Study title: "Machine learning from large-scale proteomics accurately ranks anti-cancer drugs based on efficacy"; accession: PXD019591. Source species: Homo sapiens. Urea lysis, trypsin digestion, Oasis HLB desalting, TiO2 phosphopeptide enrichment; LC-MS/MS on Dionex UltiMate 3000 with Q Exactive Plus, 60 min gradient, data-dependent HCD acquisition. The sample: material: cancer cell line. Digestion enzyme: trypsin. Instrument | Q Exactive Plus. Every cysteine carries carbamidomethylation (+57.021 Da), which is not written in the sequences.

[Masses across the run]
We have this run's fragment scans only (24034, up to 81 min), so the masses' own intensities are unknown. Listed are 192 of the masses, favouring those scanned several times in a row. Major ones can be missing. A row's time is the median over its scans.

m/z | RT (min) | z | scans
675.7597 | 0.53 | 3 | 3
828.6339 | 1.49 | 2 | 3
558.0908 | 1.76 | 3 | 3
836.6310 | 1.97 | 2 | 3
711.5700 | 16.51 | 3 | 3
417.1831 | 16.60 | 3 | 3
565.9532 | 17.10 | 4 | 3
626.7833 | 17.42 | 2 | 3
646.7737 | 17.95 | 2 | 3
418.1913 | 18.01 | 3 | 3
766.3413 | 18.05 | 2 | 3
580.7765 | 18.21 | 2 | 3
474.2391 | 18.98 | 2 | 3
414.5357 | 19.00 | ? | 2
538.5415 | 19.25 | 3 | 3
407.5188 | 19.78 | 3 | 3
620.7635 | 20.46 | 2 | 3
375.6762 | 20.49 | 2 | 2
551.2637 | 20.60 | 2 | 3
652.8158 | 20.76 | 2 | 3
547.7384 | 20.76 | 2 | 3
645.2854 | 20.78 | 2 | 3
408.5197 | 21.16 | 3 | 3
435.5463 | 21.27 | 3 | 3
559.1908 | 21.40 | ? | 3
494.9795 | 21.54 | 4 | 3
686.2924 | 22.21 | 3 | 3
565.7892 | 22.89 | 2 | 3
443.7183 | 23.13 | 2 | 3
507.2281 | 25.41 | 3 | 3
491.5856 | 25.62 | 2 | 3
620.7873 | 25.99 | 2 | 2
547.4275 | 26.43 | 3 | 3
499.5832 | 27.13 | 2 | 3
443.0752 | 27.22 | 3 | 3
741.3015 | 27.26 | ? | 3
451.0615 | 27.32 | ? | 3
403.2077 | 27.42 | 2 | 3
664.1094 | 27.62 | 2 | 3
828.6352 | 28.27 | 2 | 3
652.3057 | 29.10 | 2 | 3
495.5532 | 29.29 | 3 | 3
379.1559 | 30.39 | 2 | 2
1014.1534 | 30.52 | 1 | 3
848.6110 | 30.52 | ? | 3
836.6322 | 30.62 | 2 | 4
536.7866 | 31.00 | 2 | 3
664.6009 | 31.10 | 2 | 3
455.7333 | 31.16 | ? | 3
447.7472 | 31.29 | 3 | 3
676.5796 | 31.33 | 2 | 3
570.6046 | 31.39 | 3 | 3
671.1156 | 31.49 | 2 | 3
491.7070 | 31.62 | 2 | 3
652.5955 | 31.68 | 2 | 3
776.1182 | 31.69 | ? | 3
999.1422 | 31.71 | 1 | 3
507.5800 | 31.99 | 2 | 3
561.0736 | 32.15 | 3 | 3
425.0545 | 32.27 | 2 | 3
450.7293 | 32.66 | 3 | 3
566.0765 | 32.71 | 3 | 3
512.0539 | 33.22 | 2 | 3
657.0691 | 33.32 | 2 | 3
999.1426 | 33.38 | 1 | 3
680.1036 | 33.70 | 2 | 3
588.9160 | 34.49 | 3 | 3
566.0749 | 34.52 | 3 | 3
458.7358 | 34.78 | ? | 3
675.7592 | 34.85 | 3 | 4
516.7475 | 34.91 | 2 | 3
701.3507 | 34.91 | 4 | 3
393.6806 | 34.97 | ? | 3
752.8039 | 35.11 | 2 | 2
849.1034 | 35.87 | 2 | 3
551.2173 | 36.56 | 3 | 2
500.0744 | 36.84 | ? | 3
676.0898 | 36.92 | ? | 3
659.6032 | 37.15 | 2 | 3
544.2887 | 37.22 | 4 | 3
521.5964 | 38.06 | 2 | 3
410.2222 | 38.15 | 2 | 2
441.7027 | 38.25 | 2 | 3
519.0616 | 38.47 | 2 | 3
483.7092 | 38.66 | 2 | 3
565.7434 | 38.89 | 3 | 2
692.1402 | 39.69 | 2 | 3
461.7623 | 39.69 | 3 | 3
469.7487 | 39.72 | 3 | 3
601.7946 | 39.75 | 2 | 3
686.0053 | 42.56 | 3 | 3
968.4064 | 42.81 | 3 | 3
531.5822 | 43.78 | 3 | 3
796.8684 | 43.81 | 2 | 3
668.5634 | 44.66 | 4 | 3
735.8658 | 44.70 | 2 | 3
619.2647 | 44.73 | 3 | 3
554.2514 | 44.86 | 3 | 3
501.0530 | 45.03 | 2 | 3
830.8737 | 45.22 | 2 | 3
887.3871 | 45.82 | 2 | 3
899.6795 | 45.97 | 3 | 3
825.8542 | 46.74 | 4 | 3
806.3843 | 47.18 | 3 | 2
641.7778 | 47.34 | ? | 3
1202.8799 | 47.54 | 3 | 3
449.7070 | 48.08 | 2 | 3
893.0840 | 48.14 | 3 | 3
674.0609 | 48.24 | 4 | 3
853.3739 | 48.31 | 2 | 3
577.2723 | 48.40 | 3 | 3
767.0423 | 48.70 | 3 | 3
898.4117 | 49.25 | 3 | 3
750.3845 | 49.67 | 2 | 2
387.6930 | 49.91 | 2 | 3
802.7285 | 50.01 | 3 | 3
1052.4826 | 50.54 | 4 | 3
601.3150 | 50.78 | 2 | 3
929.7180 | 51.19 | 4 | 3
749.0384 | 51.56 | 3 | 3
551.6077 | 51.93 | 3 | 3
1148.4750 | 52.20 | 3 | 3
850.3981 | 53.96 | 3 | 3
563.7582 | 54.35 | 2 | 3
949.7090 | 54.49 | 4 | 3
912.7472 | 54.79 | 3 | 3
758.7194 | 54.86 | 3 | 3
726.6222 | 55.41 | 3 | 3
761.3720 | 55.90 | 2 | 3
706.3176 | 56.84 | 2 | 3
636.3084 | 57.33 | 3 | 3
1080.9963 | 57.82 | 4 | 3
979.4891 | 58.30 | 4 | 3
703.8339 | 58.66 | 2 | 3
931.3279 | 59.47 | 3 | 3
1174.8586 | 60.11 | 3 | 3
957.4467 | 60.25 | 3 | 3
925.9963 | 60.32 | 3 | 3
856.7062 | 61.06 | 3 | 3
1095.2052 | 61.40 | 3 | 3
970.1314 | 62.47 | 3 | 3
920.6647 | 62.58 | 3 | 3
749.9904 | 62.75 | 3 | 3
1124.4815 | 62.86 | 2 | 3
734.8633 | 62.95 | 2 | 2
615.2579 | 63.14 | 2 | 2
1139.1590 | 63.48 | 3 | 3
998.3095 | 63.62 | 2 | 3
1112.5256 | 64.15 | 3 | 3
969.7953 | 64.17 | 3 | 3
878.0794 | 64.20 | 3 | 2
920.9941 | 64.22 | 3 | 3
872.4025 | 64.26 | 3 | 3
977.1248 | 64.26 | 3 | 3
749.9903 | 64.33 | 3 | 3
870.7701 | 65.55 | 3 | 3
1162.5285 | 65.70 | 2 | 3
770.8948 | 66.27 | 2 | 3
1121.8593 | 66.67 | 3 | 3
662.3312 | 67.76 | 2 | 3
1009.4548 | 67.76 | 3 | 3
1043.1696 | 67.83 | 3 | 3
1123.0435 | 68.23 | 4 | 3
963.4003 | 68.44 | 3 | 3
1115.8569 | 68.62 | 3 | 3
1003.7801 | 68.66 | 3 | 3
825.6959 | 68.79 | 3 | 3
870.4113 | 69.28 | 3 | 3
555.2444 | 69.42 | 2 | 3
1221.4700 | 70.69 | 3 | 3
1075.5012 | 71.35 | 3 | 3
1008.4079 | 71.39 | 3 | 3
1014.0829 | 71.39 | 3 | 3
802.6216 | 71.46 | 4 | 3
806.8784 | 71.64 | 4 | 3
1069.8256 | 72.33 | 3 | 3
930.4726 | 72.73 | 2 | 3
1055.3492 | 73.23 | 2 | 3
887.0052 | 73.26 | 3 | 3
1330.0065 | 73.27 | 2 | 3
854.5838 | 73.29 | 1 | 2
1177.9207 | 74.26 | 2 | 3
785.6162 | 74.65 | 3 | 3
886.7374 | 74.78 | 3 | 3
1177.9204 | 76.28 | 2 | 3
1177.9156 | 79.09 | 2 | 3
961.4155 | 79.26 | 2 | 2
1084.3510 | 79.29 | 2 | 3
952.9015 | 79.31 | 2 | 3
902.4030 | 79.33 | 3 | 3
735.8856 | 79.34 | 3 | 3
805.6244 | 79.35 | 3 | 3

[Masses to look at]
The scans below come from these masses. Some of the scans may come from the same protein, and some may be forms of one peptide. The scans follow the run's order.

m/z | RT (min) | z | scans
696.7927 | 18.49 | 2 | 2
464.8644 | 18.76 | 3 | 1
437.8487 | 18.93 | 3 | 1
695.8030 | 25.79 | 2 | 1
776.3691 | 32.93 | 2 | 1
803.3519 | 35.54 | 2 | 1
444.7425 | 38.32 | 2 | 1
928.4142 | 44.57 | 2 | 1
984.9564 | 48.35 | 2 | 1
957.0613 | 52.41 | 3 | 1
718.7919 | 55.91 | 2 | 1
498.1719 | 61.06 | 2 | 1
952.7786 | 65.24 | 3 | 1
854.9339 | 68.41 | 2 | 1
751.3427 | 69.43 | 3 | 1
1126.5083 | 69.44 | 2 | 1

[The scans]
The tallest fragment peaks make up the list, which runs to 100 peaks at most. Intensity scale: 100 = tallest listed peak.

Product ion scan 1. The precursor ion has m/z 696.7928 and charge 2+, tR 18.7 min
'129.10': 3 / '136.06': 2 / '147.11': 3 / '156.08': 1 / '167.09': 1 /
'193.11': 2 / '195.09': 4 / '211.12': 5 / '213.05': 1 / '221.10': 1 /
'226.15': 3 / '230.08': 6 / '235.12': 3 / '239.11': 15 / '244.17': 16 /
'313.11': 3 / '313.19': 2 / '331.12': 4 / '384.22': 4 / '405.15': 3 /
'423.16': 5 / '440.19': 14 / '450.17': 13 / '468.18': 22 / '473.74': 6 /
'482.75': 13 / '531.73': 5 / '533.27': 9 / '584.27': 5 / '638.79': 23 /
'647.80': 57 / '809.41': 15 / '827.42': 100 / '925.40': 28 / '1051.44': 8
Explained peaks:
* 147.11 = y(1) +K
* 244.17 = y(2) +P
* 925.40 = y(9)
* 531.73 = y(10)++ +H
* 230.08 = b(2) +ND
* 331.12 = b(3) +T
* 468.18 = b(4) +H
* 129.10 = y(1)-H2O
* 226.15 = y(2)-H2O
* 313.19 = y(3)-H3PO4
* 384.22 = y(4)-H3PO4
* 827.42 = y(9)-H3PO4
* 482.75 = y(10)-H3PO4++
* 533.27 = y(11)-H3PO4++
* 213.05 = b(2)-NH3
* 313.11 = b(3)-H2O
* 450.17 = b(4)-H2O
* 1051.44 = b(11)-H3PO4
* 440.19 = a(4)
* 647.80 = precursor-H3PO4++
* 211.12 = internal-TH-CO
* 221.10 = internal-TH-H2O
* 235.12 = internal-HP
* 239.11 = internal-TH
Candidate: NDTHPTTGSAS(ph)PK
Probability: 0.95

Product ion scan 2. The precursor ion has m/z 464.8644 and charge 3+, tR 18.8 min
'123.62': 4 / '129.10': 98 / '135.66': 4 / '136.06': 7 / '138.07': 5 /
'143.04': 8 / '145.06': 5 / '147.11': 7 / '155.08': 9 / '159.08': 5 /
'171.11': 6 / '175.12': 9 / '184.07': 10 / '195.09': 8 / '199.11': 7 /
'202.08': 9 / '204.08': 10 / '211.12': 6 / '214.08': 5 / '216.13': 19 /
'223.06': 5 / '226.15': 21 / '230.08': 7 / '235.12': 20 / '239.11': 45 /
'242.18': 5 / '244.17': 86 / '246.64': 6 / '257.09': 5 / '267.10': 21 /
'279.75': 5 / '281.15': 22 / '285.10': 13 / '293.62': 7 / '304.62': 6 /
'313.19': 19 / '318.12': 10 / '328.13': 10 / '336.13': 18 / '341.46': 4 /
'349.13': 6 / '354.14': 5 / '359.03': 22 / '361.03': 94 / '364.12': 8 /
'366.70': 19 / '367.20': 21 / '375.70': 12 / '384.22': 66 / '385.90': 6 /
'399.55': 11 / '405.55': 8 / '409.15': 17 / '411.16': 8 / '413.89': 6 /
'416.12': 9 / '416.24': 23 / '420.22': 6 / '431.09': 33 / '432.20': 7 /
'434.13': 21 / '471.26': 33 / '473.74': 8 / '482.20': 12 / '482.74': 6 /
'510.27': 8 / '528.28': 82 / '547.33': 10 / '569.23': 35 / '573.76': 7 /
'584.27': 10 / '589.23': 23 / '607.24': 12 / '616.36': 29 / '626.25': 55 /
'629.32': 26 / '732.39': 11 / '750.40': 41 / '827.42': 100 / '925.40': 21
Same neutral mass as scan 1, in a different charge state and at about the same time. Shared peaks include scan 1's b(2), y(1), y(2) and y(9).
Explained peaks:
* 147.11 = y(1) +K
* 244.17 = y(2) +P
* 411.16 = y(3) +S(ph)
* 482.20 = y(4) +A
* 569.23 = y(5) +S
* 626.25 = y(6) +G
* 925.40 = y(9) +PTT
* 230.08 = b(2) +ND
* 129.10 = y(1)-H2O
* 226.15 = y(2)-H2O
* 313.19 = y(3)-H3PO4
* 384.22 = y(4)-H3PO4
* 471.26 = y(5)-H3PO4
* 528.28 = y(6)-H3PO4
* 304.62 = y(6)-H2O++
* 629.32 = y(7)-H3PO4
* 827.42 = y(9)-H3PO4
* 482.74 = y(10)-H3PO4++
* 202.08 = a(2)
* 432.20 = precursor-H3PO4+++
* 336.13 = internal-DTH-H2O
* 354.14 = internal-DTH
Candidate: NDTHPTTGSAS(ph)PK
Probability: 0.99

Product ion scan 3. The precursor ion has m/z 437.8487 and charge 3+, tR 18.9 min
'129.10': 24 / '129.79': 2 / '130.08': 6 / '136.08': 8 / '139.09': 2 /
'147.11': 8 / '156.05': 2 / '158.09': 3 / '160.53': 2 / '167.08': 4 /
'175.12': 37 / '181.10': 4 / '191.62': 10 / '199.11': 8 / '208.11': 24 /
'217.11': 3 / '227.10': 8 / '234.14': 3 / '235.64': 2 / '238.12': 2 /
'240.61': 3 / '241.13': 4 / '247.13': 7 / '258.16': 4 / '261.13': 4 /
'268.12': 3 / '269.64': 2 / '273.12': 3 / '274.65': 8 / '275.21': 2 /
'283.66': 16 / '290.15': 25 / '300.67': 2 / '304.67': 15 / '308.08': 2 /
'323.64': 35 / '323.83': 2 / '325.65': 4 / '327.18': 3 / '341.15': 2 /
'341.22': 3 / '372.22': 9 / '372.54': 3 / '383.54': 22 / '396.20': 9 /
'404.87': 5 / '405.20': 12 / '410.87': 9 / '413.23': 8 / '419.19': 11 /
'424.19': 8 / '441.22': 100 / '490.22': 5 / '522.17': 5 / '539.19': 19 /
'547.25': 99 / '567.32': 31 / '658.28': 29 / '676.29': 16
Explained peaks:
* 175.12 = y(1) +R
* 290.15 = y(2) +D
* 419.19 = y(3) +E
* 490.22 = y(4) +A
* 547.25 = y(5) +G
* 676.29 = y(6) +E
* 258.16 = b(2) +TR
* 539.19 = b(4) +S(ph)N
* 158.09 = y(1)-NH3
* 273.12 = y(2)-NH3
* 658.28 = y(6)-H2O
* 241.13 = b(2)-NH3
* 327.18 = b(3)-H3PO4
* 441.22 = b(4)-H3PO4
* 522.17 = b(4)-NH3
* 269.64 = b(5)-H3PO4++
* 199.11 = internal-PE-CO
* 227.10 = internal-PE
* 341.15 = internal-NPE
Candidate: TRS(ph)NPEGAEDR
Probability: 0.95

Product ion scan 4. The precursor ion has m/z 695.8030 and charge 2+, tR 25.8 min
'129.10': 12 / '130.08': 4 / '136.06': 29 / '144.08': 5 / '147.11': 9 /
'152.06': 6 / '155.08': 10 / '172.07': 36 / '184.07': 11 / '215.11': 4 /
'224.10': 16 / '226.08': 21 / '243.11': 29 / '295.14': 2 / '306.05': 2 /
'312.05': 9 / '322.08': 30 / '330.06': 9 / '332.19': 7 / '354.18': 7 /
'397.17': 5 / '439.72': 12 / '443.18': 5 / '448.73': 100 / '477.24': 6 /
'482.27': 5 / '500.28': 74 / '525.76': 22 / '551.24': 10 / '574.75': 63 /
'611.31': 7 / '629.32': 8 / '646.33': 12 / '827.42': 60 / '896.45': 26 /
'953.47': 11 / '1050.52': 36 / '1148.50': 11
Explained peaks:
* 147.11 = y(1) +K
* 332.19 = y(3) +GQ
* 500.28 = y(5) +PA
* 629.32 = y(6) +E
* 827.42 = y(8) +PT
* 1148.50 = y(11) +PGS(ph)
* 574.75 = y(11)++
* 172.07 = b(2) +NG
* 243.11 = b(3) +A
* 129.10 = y(1)-H2O
* 130.08 = y(1)-NH3
* 611.31 = y(6)-H2O
* 896.45 = y(9)-H3PO4
* 448.73 = y(9)-H3PO4++
* 953.47 = y(10)-H3PO4
* 477.24 = y(10)-H3PO4++
* 1050.52 = y(11)-H3PO4
* 525.76 = y(11)-H3PO4++
* 226.08 = b(3)-NH3
* 144.08 = a(2)
* 215.11 = a(3)
* 322.08 = internal-PGS(ph)
* 354.18 = internal-PAGQ
Candidate: NGAPGS(ph)PTEPAGQK
Probability: 0.99

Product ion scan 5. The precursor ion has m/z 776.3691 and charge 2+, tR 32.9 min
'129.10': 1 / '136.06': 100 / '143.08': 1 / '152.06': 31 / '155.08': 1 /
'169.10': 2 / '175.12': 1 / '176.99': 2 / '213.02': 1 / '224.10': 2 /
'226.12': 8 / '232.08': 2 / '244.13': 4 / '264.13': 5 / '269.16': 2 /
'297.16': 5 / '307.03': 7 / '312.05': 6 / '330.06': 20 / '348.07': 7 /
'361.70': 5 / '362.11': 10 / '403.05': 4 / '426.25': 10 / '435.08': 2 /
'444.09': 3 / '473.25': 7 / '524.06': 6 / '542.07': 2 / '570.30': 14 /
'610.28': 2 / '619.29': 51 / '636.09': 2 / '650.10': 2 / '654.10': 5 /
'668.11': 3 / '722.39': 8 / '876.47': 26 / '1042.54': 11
Explained peaks:
* 175.12 = y(1) +R
* 426.25 = y(4) +PGP
* 722.39 = y(7) +PAQ
* 876.47 = y(9) +PG
* 619.29 = y(12)++ +PPS(ph)
* 143.08 = b(2) +AA
* 244.13 = b(3) +T
* 473.25 = y(10)-H3PO4++
* 1042.54 = y(11)-H3PO4
* 570.30 = y(12)-H3PO4++
* 610.28 = y(12)-H2O++
* 226.12 = b(3)-H2O
* 297.16 = b(4)-H2O
* 362.11 = internal-PPS(ph)
Candidate: AATAPPS(ph)PGPAQPGPR
Probability: 0.99

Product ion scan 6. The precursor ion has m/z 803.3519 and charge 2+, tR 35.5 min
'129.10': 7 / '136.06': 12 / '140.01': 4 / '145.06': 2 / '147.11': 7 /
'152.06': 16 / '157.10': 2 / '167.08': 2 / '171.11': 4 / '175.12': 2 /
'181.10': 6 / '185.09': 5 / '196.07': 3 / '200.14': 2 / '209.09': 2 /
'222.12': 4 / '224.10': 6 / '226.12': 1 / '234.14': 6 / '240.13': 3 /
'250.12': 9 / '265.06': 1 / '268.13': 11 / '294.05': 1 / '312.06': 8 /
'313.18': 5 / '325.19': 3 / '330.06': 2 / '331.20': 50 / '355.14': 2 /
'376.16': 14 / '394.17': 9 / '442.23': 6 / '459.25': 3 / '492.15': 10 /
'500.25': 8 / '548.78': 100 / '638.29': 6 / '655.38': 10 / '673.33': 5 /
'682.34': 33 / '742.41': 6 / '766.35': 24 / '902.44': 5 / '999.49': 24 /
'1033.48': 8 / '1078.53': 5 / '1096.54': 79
Explained peaks:
* 147.11 = y(1) +K
* 234.14 = y(2) +S
* 331.20 = y(3) +P
* 459.25 = y(4) +Q
* 742.41 = y(7) +SPV
* 902.44 = y(8) +C
* 999.49 = y(9) +P
* 500.25 = y(9)++
* 1096.54 = y(10) +P
* 548.78 = y(10)++
* 145.06 = b(2) +GS
* 312.06 = b(3) +S(ph)
* 129.10 = y(1)-H2O
* 313.18 = y(3)-H2O
* 442.23 = y(4)-NH3
* 1078.53 = y(10)-H2O
* 682.34 = y(13)-H3PO4++
* 294.05 = b(3)-H2O
* 492.15 = b(5)-H2O
* 157.10 = internal-SP-CO
* 167.08 = internal-SP-H2O
* 185.09 = internal-SP
* 226.12 = internal-QP
* 265.06 = internal-S(ph)P
* 325.19 = internal-PVQ
* 355.14 = internal-PPC
* 638.29 = internal-PPCSPV
Candidate: GSS(ph)PTPPCSPVQPSK
Probability: 0.98

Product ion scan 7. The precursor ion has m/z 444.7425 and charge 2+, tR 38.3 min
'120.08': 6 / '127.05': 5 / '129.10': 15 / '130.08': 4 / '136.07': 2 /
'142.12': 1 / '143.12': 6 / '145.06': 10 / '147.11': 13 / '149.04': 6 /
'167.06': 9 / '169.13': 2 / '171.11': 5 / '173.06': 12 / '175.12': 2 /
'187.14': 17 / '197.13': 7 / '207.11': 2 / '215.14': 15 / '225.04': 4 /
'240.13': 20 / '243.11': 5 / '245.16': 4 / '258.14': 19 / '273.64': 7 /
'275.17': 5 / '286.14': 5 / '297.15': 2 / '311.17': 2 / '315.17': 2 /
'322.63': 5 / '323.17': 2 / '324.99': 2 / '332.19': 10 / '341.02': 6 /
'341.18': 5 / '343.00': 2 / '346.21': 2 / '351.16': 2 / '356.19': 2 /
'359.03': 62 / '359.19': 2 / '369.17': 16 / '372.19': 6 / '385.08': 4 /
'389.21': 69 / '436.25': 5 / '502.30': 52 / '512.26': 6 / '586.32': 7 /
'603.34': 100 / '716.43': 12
Explained peaks:
* 147.11 = y(1) +K
* 275.17 = y(2) +Q
* 502.30 = y(4) +QV
* 603.34 = y(5) +T
* 716.43 = y(6) +L
* 173.06 = b(2) +GD
* 286.14 = b(3) +L
* 129.10 = y(1)-H2O
* 130.08 = y(1)-NH3
* 586.32 = y(5)-NH3
* 369.17 = b(4)-H2O
* 145.06 = a(2)
* 258.14 = a(3)
* 187.14 = internal-LT-CO
* 197.13 = internal-LT-H2O
* 215.14 = internal-LT
* 356.19 = internal-QVQ
Candidate: GDLTQVQK
Probability: 0.99

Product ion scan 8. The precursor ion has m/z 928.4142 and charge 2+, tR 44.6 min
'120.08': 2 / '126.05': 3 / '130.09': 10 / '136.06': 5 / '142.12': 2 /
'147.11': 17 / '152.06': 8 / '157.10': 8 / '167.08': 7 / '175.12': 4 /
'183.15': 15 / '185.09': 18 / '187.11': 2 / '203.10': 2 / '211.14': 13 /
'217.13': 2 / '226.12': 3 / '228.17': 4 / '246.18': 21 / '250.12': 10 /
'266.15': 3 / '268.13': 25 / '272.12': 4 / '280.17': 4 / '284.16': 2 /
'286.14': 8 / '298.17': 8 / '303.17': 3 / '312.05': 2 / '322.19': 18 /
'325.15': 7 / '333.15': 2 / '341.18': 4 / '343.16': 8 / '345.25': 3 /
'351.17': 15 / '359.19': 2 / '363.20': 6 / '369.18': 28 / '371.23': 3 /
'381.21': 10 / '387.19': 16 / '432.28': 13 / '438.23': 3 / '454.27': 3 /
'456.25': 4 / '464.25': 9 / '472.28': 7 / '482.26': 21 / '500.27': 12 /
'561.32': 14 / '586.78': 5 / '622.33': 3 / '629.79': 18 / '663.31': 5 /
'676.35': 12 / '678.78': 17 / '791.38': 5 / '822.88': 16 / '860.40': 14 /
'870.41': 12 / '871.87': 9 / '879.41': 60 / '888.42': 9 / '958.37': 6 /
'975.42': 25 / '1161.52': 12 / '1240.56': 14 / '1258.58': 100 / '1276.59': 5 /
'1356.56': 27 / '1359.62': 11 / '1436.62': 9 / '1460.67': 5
Explained peaks:
* 147.11 = y(1) +K
* 246.18 = y(2) +V
* 345.25 = y(3) +V
* 432.28 = y(4) +S
* 561.32 = y(5) +E
* 676.35 = y(6) +D
* 791.38 = y(7) +D
* 958.37 = y(8) +S(ph)
* 1356.56 = y(12)
* 678.78 = y(12)++
* 871.87 = y(16)++
* 211.14 = b(2) +IP
* 298.17 = b(3) +S
* 500.27 = b(5) +TT
* 130.09 = y(1)-NH3
* 228.17 = y(2)-H2O
* 860.40 = y(8)-H3PO4
* 975.42 = y(9)-H3PO4
* 1161.52 = y(11)-H3PO4
* 1258.58 = y(12)-H3PO4
* 629.79 = y(12)-H3PO4++
* 1359.62 = y(13)-H3PO4
* 1460.67 = y(14)-H3PO4
* 822.88 = y(16)-H3PO4++
* 280.17 = b(3)-H2O
* 381.21 = b(4)-H2O
* 482.26 = b(5)-H2O
* 183.15 = a(2)
* 472.28 = a(5)
* 879.41 = precursor-H3PO4++
* 157.10 = internal-PS-CO
* 167.08 = internal-PS-H2O
* 185.09 = internal-PS
* 187.11 = internal-SV
* 203.10 = internal-TT
* 266.15 = internal-PSV-H2O
* 268.13 = internal-PST-H2O
* 284.16 = internal-PSV
* 286.14 = internal-PST
* 387.19 = internal-PSTT
Candidate: IPSTTPSVDS(ph)DDESVVK
Probability: 0.99

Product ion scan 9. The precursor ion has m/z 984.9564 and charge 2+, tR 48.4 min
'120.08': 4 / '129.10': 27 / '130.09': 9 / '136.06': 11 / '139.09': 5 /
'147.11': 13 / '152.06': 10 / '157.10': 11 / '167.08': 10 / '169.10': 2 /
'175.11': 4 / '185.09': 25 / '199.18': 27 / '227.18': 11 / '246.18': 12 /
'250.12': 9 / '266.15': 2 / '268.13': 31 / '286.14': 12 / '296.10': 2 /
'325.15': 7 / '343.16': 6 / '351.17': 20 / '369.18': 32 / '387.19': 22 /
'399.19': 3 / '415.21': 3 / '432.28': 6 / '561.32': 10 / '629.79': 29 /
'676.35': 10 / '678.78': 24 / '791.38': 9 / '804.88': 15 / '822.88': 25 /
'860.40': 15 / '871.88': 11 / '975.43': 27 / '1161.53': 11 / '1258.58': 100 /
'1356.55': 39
Relative to scan 8, the neutral mass is about 113.08 Da heavier. Recurring here: that scan's y(2), y(4), y(5), y(6), y(7), y(12), y(12)++ and y(16)++.
Explained peaks:
* 147.11 = y(1) +K
* 246.18 = y(2) +V
* 432.28 = y(4) +SV
* 561.32 = y(5) +E
* 676.35 = y(6) +D
* 791.38 = y(7) +D
* 1356.55 = y(12)
* 678.78 = y(12)++
* 871.88 = y(16)++
* 227.18 = b(2) +II
* 129.10 = y(1)-H2O
* 130.09 = y(1)-NH3
* 860.40 = y(8)-H3PO4
* 975.43 = y(9)-H3PO4
* 1161.53 = y(11)-H3PO4
* 1258.58 = y(12)-H3PO4
* 629.79 = y(12)-H3PO4++
* 822.88 = y(16)-H3PO4++
* 199.18 = a(2)
* 157.10 = internal-PS-CO
* 167.08 = internal-PS-H2O
* 185.09 = internal-PS
* 268.13 = internal-PST-H2O
* 286.14 = internal-PST
* 387.19 = internal-PSTT
* 399.19 = internal-PSVD
Candidate: IIPSTTPSVDS(ph)DDESVVK
Probability: 0.95

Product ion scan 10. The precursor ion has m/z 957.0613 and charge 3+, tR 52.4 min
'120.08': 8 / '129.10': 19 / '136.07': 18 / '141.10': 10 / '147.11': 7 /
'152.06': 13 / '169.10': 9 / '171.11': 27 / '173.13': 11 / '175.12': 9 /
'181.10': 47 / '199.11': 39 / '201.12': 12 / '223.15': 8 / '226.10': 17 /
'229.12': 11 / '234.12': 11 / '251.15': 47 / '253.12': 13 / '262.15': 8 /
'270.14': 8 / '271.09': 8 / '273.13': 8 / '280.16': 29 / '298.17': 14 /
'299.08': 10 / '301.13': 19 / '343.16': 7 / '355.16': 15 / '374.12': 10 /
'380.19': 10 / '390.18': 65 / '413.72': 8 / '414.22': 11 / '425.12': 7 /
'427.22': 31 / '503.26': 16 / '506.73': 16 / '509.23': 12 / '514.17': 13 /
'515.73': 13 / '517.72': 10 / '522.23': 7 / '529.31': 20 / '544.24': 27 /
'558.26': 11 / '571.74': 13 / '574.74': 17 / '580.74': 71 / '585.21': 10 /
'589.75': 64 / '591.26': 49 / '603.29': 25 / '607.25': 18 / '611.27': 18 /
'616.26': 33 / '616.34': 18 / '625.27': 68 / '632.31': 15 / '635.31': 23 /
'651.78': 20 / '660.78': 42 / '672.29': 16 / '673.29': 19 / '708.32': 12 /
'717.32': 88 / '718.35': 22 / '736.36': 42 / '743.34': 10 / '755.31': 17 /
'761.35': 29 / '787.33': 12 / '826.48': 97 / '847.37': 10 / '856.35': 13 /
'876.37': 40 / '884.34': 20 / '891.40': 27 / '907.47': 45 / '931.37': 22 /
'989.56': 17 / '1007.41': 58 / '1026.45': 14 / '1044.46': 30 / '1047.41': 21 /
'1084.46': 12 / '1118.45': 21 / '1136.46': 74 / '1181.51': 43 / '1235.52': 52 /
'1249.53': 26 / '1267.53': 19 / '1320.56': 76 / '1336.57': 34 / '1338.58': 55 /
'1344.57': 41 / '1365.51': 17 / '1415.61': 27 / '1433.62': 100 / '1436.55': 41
Explained peaks:
* 253.12 = y(2) +YA
* 390.18 = y(3) +H
* 503.26 = y(4) +L
* 632.31 = y(5) +E
* 761.35 = y(6) +E
* 876.37 = y(7) +D
* 1007.41 = y(8) +M
* 1136.46 = y(9) +E
* 1235.52 = y(10) +V
* 1336.57 = y(11) +T
* 1433.62 = y(12) +P
* 717.32 = y(12)++
* 251.15 = b(2) +LH
* 635.31 = b(6)
* 736.36 = b(7) +T
* 1365.51 = b(13)
* 1436.55 = b(14) +A
* 743.34 = y(6)-H2O
* 1118.45 = y(9)-H2O
* 1415.61 = y(12)-H2O
* 708.32 = y(12)-H2O++
* 718.35 = b(7)-H2O
* 1267.53 = b(13)-H3PO4
* 1338.58 = b(14)-H3PO4
* 223.15 = a(2)
* 270.14 = internal-APT
* 280.16 = internal-PTV-H2O
* 298.17 = internal-PTV
* 374.12 = internal-DEE
* 380.19 = internal-ELH
* 414.22 = internal-LHY
* 427.22 = internal-PTVE
* 558.26 = internal-PTVEM
* 673.29 = internal-PTVEMD
* 136.07 = immonium Y
Candidate: LHGPTETS(ph)SCSGAAPTVEMDEELHYA
Probability: 0.45
Alternatives: LHGPTETSS(ph)CSGAAPTVEMDEELHYA [0.30]; LHGPTETSSCS(ph)GAAPTVEMDEELHYA [0.20]
The fragments leave the site open.

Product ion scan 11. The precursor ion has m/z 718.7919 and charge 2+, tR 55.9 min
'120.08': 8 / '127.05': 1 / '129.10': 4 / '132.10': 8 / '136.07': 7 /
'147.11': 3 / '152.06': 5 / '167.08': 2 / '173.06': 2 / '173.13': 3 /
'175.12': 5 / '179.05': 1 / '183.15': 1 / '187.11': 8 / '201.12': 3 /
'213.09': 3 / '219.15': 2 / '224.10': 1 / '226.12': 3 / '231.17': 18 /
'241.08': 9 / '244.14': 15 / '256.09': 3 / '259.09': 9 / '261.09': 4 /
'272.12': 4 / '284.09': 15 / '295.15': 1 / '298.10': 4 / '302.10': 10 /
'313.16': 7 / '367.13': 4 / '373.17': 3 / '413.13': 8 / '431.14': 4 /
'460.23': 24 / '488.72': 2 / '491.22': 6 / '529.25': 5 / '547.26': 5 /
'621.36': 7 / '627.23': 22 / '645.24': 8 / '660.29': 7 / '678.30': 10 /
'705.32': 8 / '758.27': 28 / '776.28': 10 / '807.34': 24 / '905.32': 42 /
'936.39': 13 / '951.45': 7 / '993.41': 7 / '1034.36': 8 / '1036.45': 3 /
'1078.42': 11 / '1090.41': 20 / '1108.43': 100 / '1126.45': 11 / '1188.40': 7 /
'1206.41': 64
Explained peaks:
* 132.10 = y(1) +L
* 231.17 = y(2) +V
* 244.14 = b(2) +RS
* 645.24 = b(5) +S(ph)FS
* 776.28 = b(6) +M
* 905.32 = b(7) +E
* 1034.36 = b(8) +E
* 1206.41 = b(10) +GD
* 313.16 = b(3)-H3PO4
* 460.23 = b(4)-H3PO4
* 547.26 = b(5)-H3PO4
* 627.23 = b(5)-H2O
* 678.30 = b(6)-H3PO4
* 758.27 = b(6)-H2O
* 807.34 = b(7)-H3PO4
* 936.39 = b(8)-H3PO4
* 993.41 = b(9)-H3PO4
* 1108.43 = b(10)-H3PO4
* 1188.40 = b(10)-H2O
* 173.06 = internal-GD
* 241.08 = internal-EE-H2O
* 259.09 = internal-EE
* 261.09 = internal-ME
* 272.12 = internal-GDV
* 284.09 = internal-EGD-H2O
* 302.10 = internal-EGD
* 431.14 = internal-EEGD
* 120.08 = immonium F
Candidate: RSS(ph)FSMEEGDVL
Probability: 0.75
Alternatives: RS(ph)SFSMEEGDVL [0.20]
The fragments leave the site open.

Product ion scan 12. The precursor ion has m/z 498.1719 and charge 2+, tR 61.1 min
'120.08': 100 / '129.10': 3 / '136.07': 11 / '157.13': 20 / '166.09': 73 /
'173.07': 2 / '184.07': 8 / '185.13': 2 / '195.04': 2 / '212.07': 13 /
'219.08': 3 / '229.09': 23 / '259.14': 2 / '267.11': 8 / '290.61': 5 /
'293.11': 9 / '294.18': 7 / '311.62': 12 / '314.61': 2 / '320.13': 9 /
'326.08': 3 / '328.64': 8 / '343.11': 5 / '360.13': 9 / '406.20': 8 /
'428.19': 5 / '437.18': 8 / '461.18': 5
Explained peaks:
* 166.09 = y(1) +F
* 229.09 = b(2) +NN
* 360.13 = b(3) +M
* 461.18 = b(4) +T
* 437.18 = y(4)-H3PO4
* 212.07 = b(2)-NH3
* 343.11 = b(3)-NH3
* 120.08 = immonium F
Candidate: NNMTAS(ph)MF
Probability: 0.95

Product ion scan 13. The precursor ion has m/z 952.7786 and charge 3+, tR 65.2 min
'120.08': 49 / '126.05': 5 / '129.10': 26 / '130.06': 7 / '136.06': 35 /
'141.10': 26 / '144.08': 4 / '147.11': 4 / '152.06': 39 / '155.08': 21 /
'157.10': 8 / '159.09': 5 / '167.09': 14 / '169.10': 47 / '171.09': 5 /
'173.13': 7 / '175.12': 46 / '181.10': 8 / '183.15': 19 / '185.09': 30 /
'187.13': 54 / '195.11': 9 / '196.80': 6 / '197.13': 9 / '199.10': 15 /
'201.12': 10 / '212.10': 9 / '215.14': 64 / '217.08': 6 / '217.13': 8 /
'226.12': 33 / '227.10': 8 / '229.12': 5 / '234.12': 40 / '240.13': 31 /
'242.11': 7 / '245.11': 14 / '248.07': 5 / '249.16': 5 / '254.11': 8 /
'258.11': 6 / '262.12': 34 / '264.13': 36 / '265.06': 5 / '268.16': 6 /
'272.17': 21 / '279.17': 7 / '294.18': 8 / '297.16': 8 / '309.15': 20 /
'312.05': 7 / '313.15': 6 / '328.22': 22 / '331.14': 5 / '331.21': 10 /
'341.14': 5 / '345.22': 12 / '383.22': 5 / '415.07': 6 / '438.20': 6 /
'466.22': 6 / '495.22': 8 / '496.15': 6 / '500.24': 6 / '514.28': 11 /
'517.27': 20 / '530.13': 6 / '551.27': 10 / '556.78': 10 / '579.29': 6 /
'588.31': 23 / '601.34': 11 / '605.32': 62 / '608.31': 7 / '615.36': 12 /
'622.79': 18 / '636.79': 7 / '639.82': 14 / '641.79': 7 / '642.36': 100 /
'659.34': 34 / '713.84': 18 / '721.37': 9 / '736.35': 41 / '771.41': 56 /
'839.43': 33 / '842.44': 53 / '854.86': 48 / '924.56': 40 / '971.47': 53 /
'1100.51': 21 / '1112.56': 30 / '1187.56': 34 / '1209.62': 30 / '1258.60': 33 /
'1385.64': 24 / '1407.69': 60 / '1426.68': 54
Explained peaks:
* 175.12 = y(1) +R
* 331.21 = y(3) +GV
* 517.27 = y(5) +GE
* 588.31 = y(6) +A
* 659.34 = y(7) +A
* 1112.56 = y(11)
* 556.78 = y(11)++
* 1209.62 = y(12) +P
* 605.32 = y(12)++
* 262.12 = b(2) +NF
* 500.24 = y(5)-NH3
* 639.82 = y(13)-H3PO4++
* 1407.69 = y(14)-H3PO4
* 331.14 = b(3)-H2O
* 234.12 = a(2)
* 258.11 = internal-AGE
* 309.15 = internal-PPN
* 328.22 = internal-LTI
* 341.14 = internal-PNE
* 438.20 = internal-PPNE
* 120.08 = immonium F
Candidate: NFSTATSLSDLTIES(ph)PPNELAAGEGVR
Probability: 0.75
Alternatives: NFS(ph)TATSLSDLTIESPPNELAAGEGVR [0.05]
The fragments leave the site open.

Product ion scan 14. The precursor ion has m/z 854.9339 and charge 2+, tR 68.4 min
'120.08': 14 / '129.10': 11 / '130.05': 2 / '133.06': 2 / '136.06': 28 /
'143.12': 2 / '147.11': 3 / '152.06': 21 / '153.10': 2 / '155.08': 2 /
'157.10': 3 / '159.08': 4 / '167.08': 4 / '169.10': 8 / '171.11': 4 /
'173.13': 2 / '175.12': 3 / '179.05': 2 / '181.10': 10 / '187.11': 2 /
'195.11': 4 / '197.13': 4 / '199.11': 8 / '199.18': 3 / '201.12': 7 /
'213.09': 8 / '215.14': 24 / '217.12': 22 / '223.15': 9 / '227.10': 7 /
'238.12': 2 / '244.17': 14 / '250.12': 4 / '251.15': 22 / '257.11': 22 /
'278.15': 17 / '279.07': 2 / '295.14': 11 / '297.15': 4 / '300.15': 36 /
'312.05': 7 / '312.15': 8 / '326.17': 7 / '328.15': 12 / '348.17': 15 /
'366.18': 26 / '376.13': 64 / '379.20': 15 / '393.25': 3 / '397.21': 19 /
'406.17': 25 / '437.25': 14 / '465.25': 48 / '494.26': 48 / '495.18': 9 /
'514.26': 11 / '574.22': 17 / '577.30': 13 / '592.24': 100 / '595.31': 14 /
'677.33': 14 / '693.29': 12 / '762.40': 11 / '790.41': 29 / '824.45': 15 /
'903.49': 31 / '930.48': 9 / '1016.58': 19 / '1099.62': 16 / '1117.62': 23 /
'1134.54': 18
Explained peaks:
* 217.12 = y(2) +PT
* 495.18 = y(4) +PT(ph)
* 592.24 = y(5) +P
* 693.29 = y(6) +T
* 251.15 = b(2) +HL
* 366.18 = b(3) +D
* 465.25 = b(4) +V
* 677.33 = b(6) +PD
* 790.41 = b(7) +I
* 903.49 = b(8) +I
* 1016.58 = b(9) +I
* 1117.62 = b(10) +T
* 199.11 = y(2)-H2O
* 300.15 = y(3)-H3PO4
* 397.21 = y(4)-H3PO4
* 494.26 = y(5)-H3PO4
* 574.22 = y(5)-H2O
* 595.31 = y(6)-H3PO4
* 348.17 = b(3)-H2O
* 1099.62 = b(10)-H2O
* 223.15 = a(2)
* 437.25 = a(4)
* 195.11 = internal-PP
* 197.13 = internal-VP
* 213.09 = internal-PD
* 215.14 = internal-IT
* 279.07 = internal-PT(ph)
* 312.15 = internal-DVP
* 326.17 = internal-PDI
* 376.13 = internal-PPT(ph)
Candidate: HLDVPDIIITPPT(ph)PT
Probability: 0.80
Alternatives: HLDVPDIIITPPTPT(ph) [0.15]
The fragments leave the site open.

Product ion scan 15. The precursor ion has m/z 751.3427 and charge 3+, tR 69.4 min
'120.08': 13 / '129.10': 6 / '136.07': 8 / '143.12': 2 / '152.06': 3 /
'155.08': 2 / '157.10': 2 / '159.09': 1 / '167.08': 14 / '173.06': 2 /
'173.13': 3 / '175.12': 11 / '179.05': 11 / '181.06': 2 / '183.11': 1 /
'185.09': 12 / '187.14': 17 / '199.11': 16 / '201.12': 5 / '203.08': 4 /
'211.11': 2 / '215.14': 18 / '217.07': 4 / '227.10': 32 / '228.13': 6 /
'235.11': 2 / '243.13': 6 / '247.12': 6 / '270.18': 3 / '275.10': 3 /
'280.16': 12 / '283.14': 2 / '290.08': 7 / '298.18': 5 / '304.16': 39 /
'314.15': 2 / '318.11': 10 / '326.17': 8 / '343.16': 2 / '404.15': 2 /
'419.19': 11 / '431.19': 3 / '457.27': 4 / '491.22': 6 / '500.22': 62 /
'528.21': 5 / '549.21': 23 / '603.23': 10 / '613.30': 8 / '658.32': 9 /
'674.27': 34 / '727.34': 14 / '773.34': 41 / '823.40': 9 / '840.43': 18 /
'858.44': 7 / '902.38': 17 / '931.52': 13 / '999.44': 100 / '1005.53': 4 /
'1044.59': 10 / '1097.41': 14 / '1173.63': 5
Explained peaks:
* 175.12 = y(1) +R
* 304.16 = y(2) +E
* 419.19 = y(3) +D
* 1097.41 = y(9)
* 549.21 = y(9)++
* 203.08 = b(2) +MA
* 318.11 = b(3) +D
* 431.19 = b(4) +L
* 658.32 = b(6) +NL
* 858.44 = b(8) +SL
* 603.23 = y(5)-H3PO4
* 674.27 = y(6)-H3PO4
* 773.34 = y(7)-H3PO4
* 902.38 = y(8)-H3PO4
* 999.44 = y(9)-H3PO4
* 500.22 = y(9)-H3PO4++
* 528.21 = b(5)-NH3
* 727.34 = b(7)-H2O
* 840.43 = b(8)-H2O
* 157.10 = internal-PS-CO
* 167.08 = internal-PS-H2O
* 173.13 = internal-LS-CO
* 183.11 = internal-LS-H2O
* 185.09 = internal-PS
* 199.11 = internal-PE-CO
* 201.12 = internal-LS
* 227.10 = internal-PE
* 228.13 = internal-LN
* 280.16 = internal-SLP-H2O
* 298.18 = internal-SLP
* 326.17 = internal-PEV
* 343.16 = internal-DLN
Candidate: MADLNLSLPSIPEVAS(ph)DDER
Probability: 0.99

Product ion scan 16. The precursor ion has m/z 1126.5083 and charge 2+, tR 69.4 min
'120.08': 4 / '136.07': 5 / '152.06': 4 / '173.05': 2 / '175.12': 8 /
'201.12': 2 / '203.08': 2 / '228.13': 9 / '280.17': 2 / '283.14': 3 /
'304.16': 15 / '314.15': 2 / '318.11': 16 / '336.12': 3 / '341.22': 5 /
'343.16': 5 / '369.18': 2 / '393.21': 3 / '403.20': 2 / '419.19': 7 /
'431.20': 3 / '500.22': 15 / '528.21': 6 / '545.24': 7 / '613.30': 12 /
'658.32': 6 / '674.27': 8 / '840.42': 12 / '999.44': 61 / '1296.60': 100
The same neutral mass as scan 15, in a different charge state and at about the same time. Recurring here: scan 15's b(2), b(3), b(4), b(6), y(1), y(2) and y(3).
Explained peaks:
* 175.12 = y(1) +R
* 304.16 = y(2) +E
* 419.19 = y(3) +D
* 203.08 = b(2) +MA
* 318.11 = b(3) +D
* 431.20 = b(4) +L
* 545.24 = b(5) +N
* 658.32 = b(6) +L
* 674.27 = y(6)-H3PO4
* 999.44 = y(9)-H3PO4
* 1296.60 = y(12)-H3PO4
* 528.21 = b(5)-NH3
* 840.42 = b(8)-H2O
* 403.20 = a(4)
* 201.12 = internal-LS
* 228.13 = internal-LN
* 341.22 = internal-LNL
* 343.16 = internal-DLN
Candidate: MADLNLSLPSIPEVAS(ph)DDER
Probability: 0.98

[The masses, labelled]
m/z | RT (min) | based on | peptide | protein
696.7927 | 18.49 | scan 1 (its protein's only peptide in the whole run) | NDTHPTTGSAS(ph)PK | CD33 (rests on one peptide)
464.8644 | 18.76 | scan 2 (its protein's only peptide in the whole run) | NDTHPTTGSAS(ph)PK | CD33 (rests on one peptide)
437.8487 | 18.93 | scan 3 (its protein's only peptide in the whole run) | TRS(ph)NPEGAEDR | BABAM1 (rests on one peptide)
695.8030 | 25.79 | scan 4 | NGAPGS(ph)PTEPAGQK | MYBBP1A
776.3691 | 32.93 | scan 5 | AATAPPS(ph)PGPAQPGPR | SAMD1
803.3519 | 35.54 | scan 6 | GSS(ph)PTPPCSPVQPSK | STAU2
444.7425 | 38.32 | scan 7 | GDLTQVQK | DOCK5
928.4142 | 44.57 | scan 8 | IPSTTPSVDS(ph)DDESVVK | RAB11FIP1
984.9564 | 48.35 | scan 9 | IIPSTTPSVDS(ph)DDESVVK | RAB11FIP1
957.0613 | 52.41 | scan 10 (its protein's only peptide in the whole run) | LHGPTETS(ph)SCSGAAPTVEMDEELHYA (site uncertain) | CD33 (rests on one peptide)
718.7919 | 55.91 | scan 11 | RSS(ph)FSMEEGDVL (site uncertain) | TFEB
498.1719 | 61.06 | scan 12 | NNMTAS(ph)MF | RAB11FIP1 (or a close relative)
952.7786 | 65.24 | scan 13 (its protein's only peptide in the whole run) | NFSTATSLSDLTIES(ph)PPNELAAGEGVR (uncertain) | APC, if the peptide is right (rests on one peptide)
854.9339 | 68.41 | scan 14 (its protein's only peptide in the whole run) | HLDVPDIIITPPT(ph)PT (site uncertain) | C16orf74 (rests on one peptide)
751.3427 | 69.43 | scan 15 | MADLNLSLPSIPEVAS(ph)DDER | RAB11FIP1
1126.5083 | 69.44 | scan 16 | MADLNLSLPSIPEVAS(ph)DDER | RAB11FIP1

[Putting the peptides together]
- Scans 1, 2 and 10: 2 peptides of Myeloid cell surface antigen CD33 (CD33, P20138). These scans cover residues 297-309 and 316-341 of its 364 residues.
- Scans 8, 9, 12, 15 and 16: 4 peptides of Rab11 family-interacting protein 1 (RAB11FIP1, Q6WKZ4). These scans cover residues 151-158, 192-209 and 952-971 of its 1283 residues. 1 of the peptides could also come from a close relative.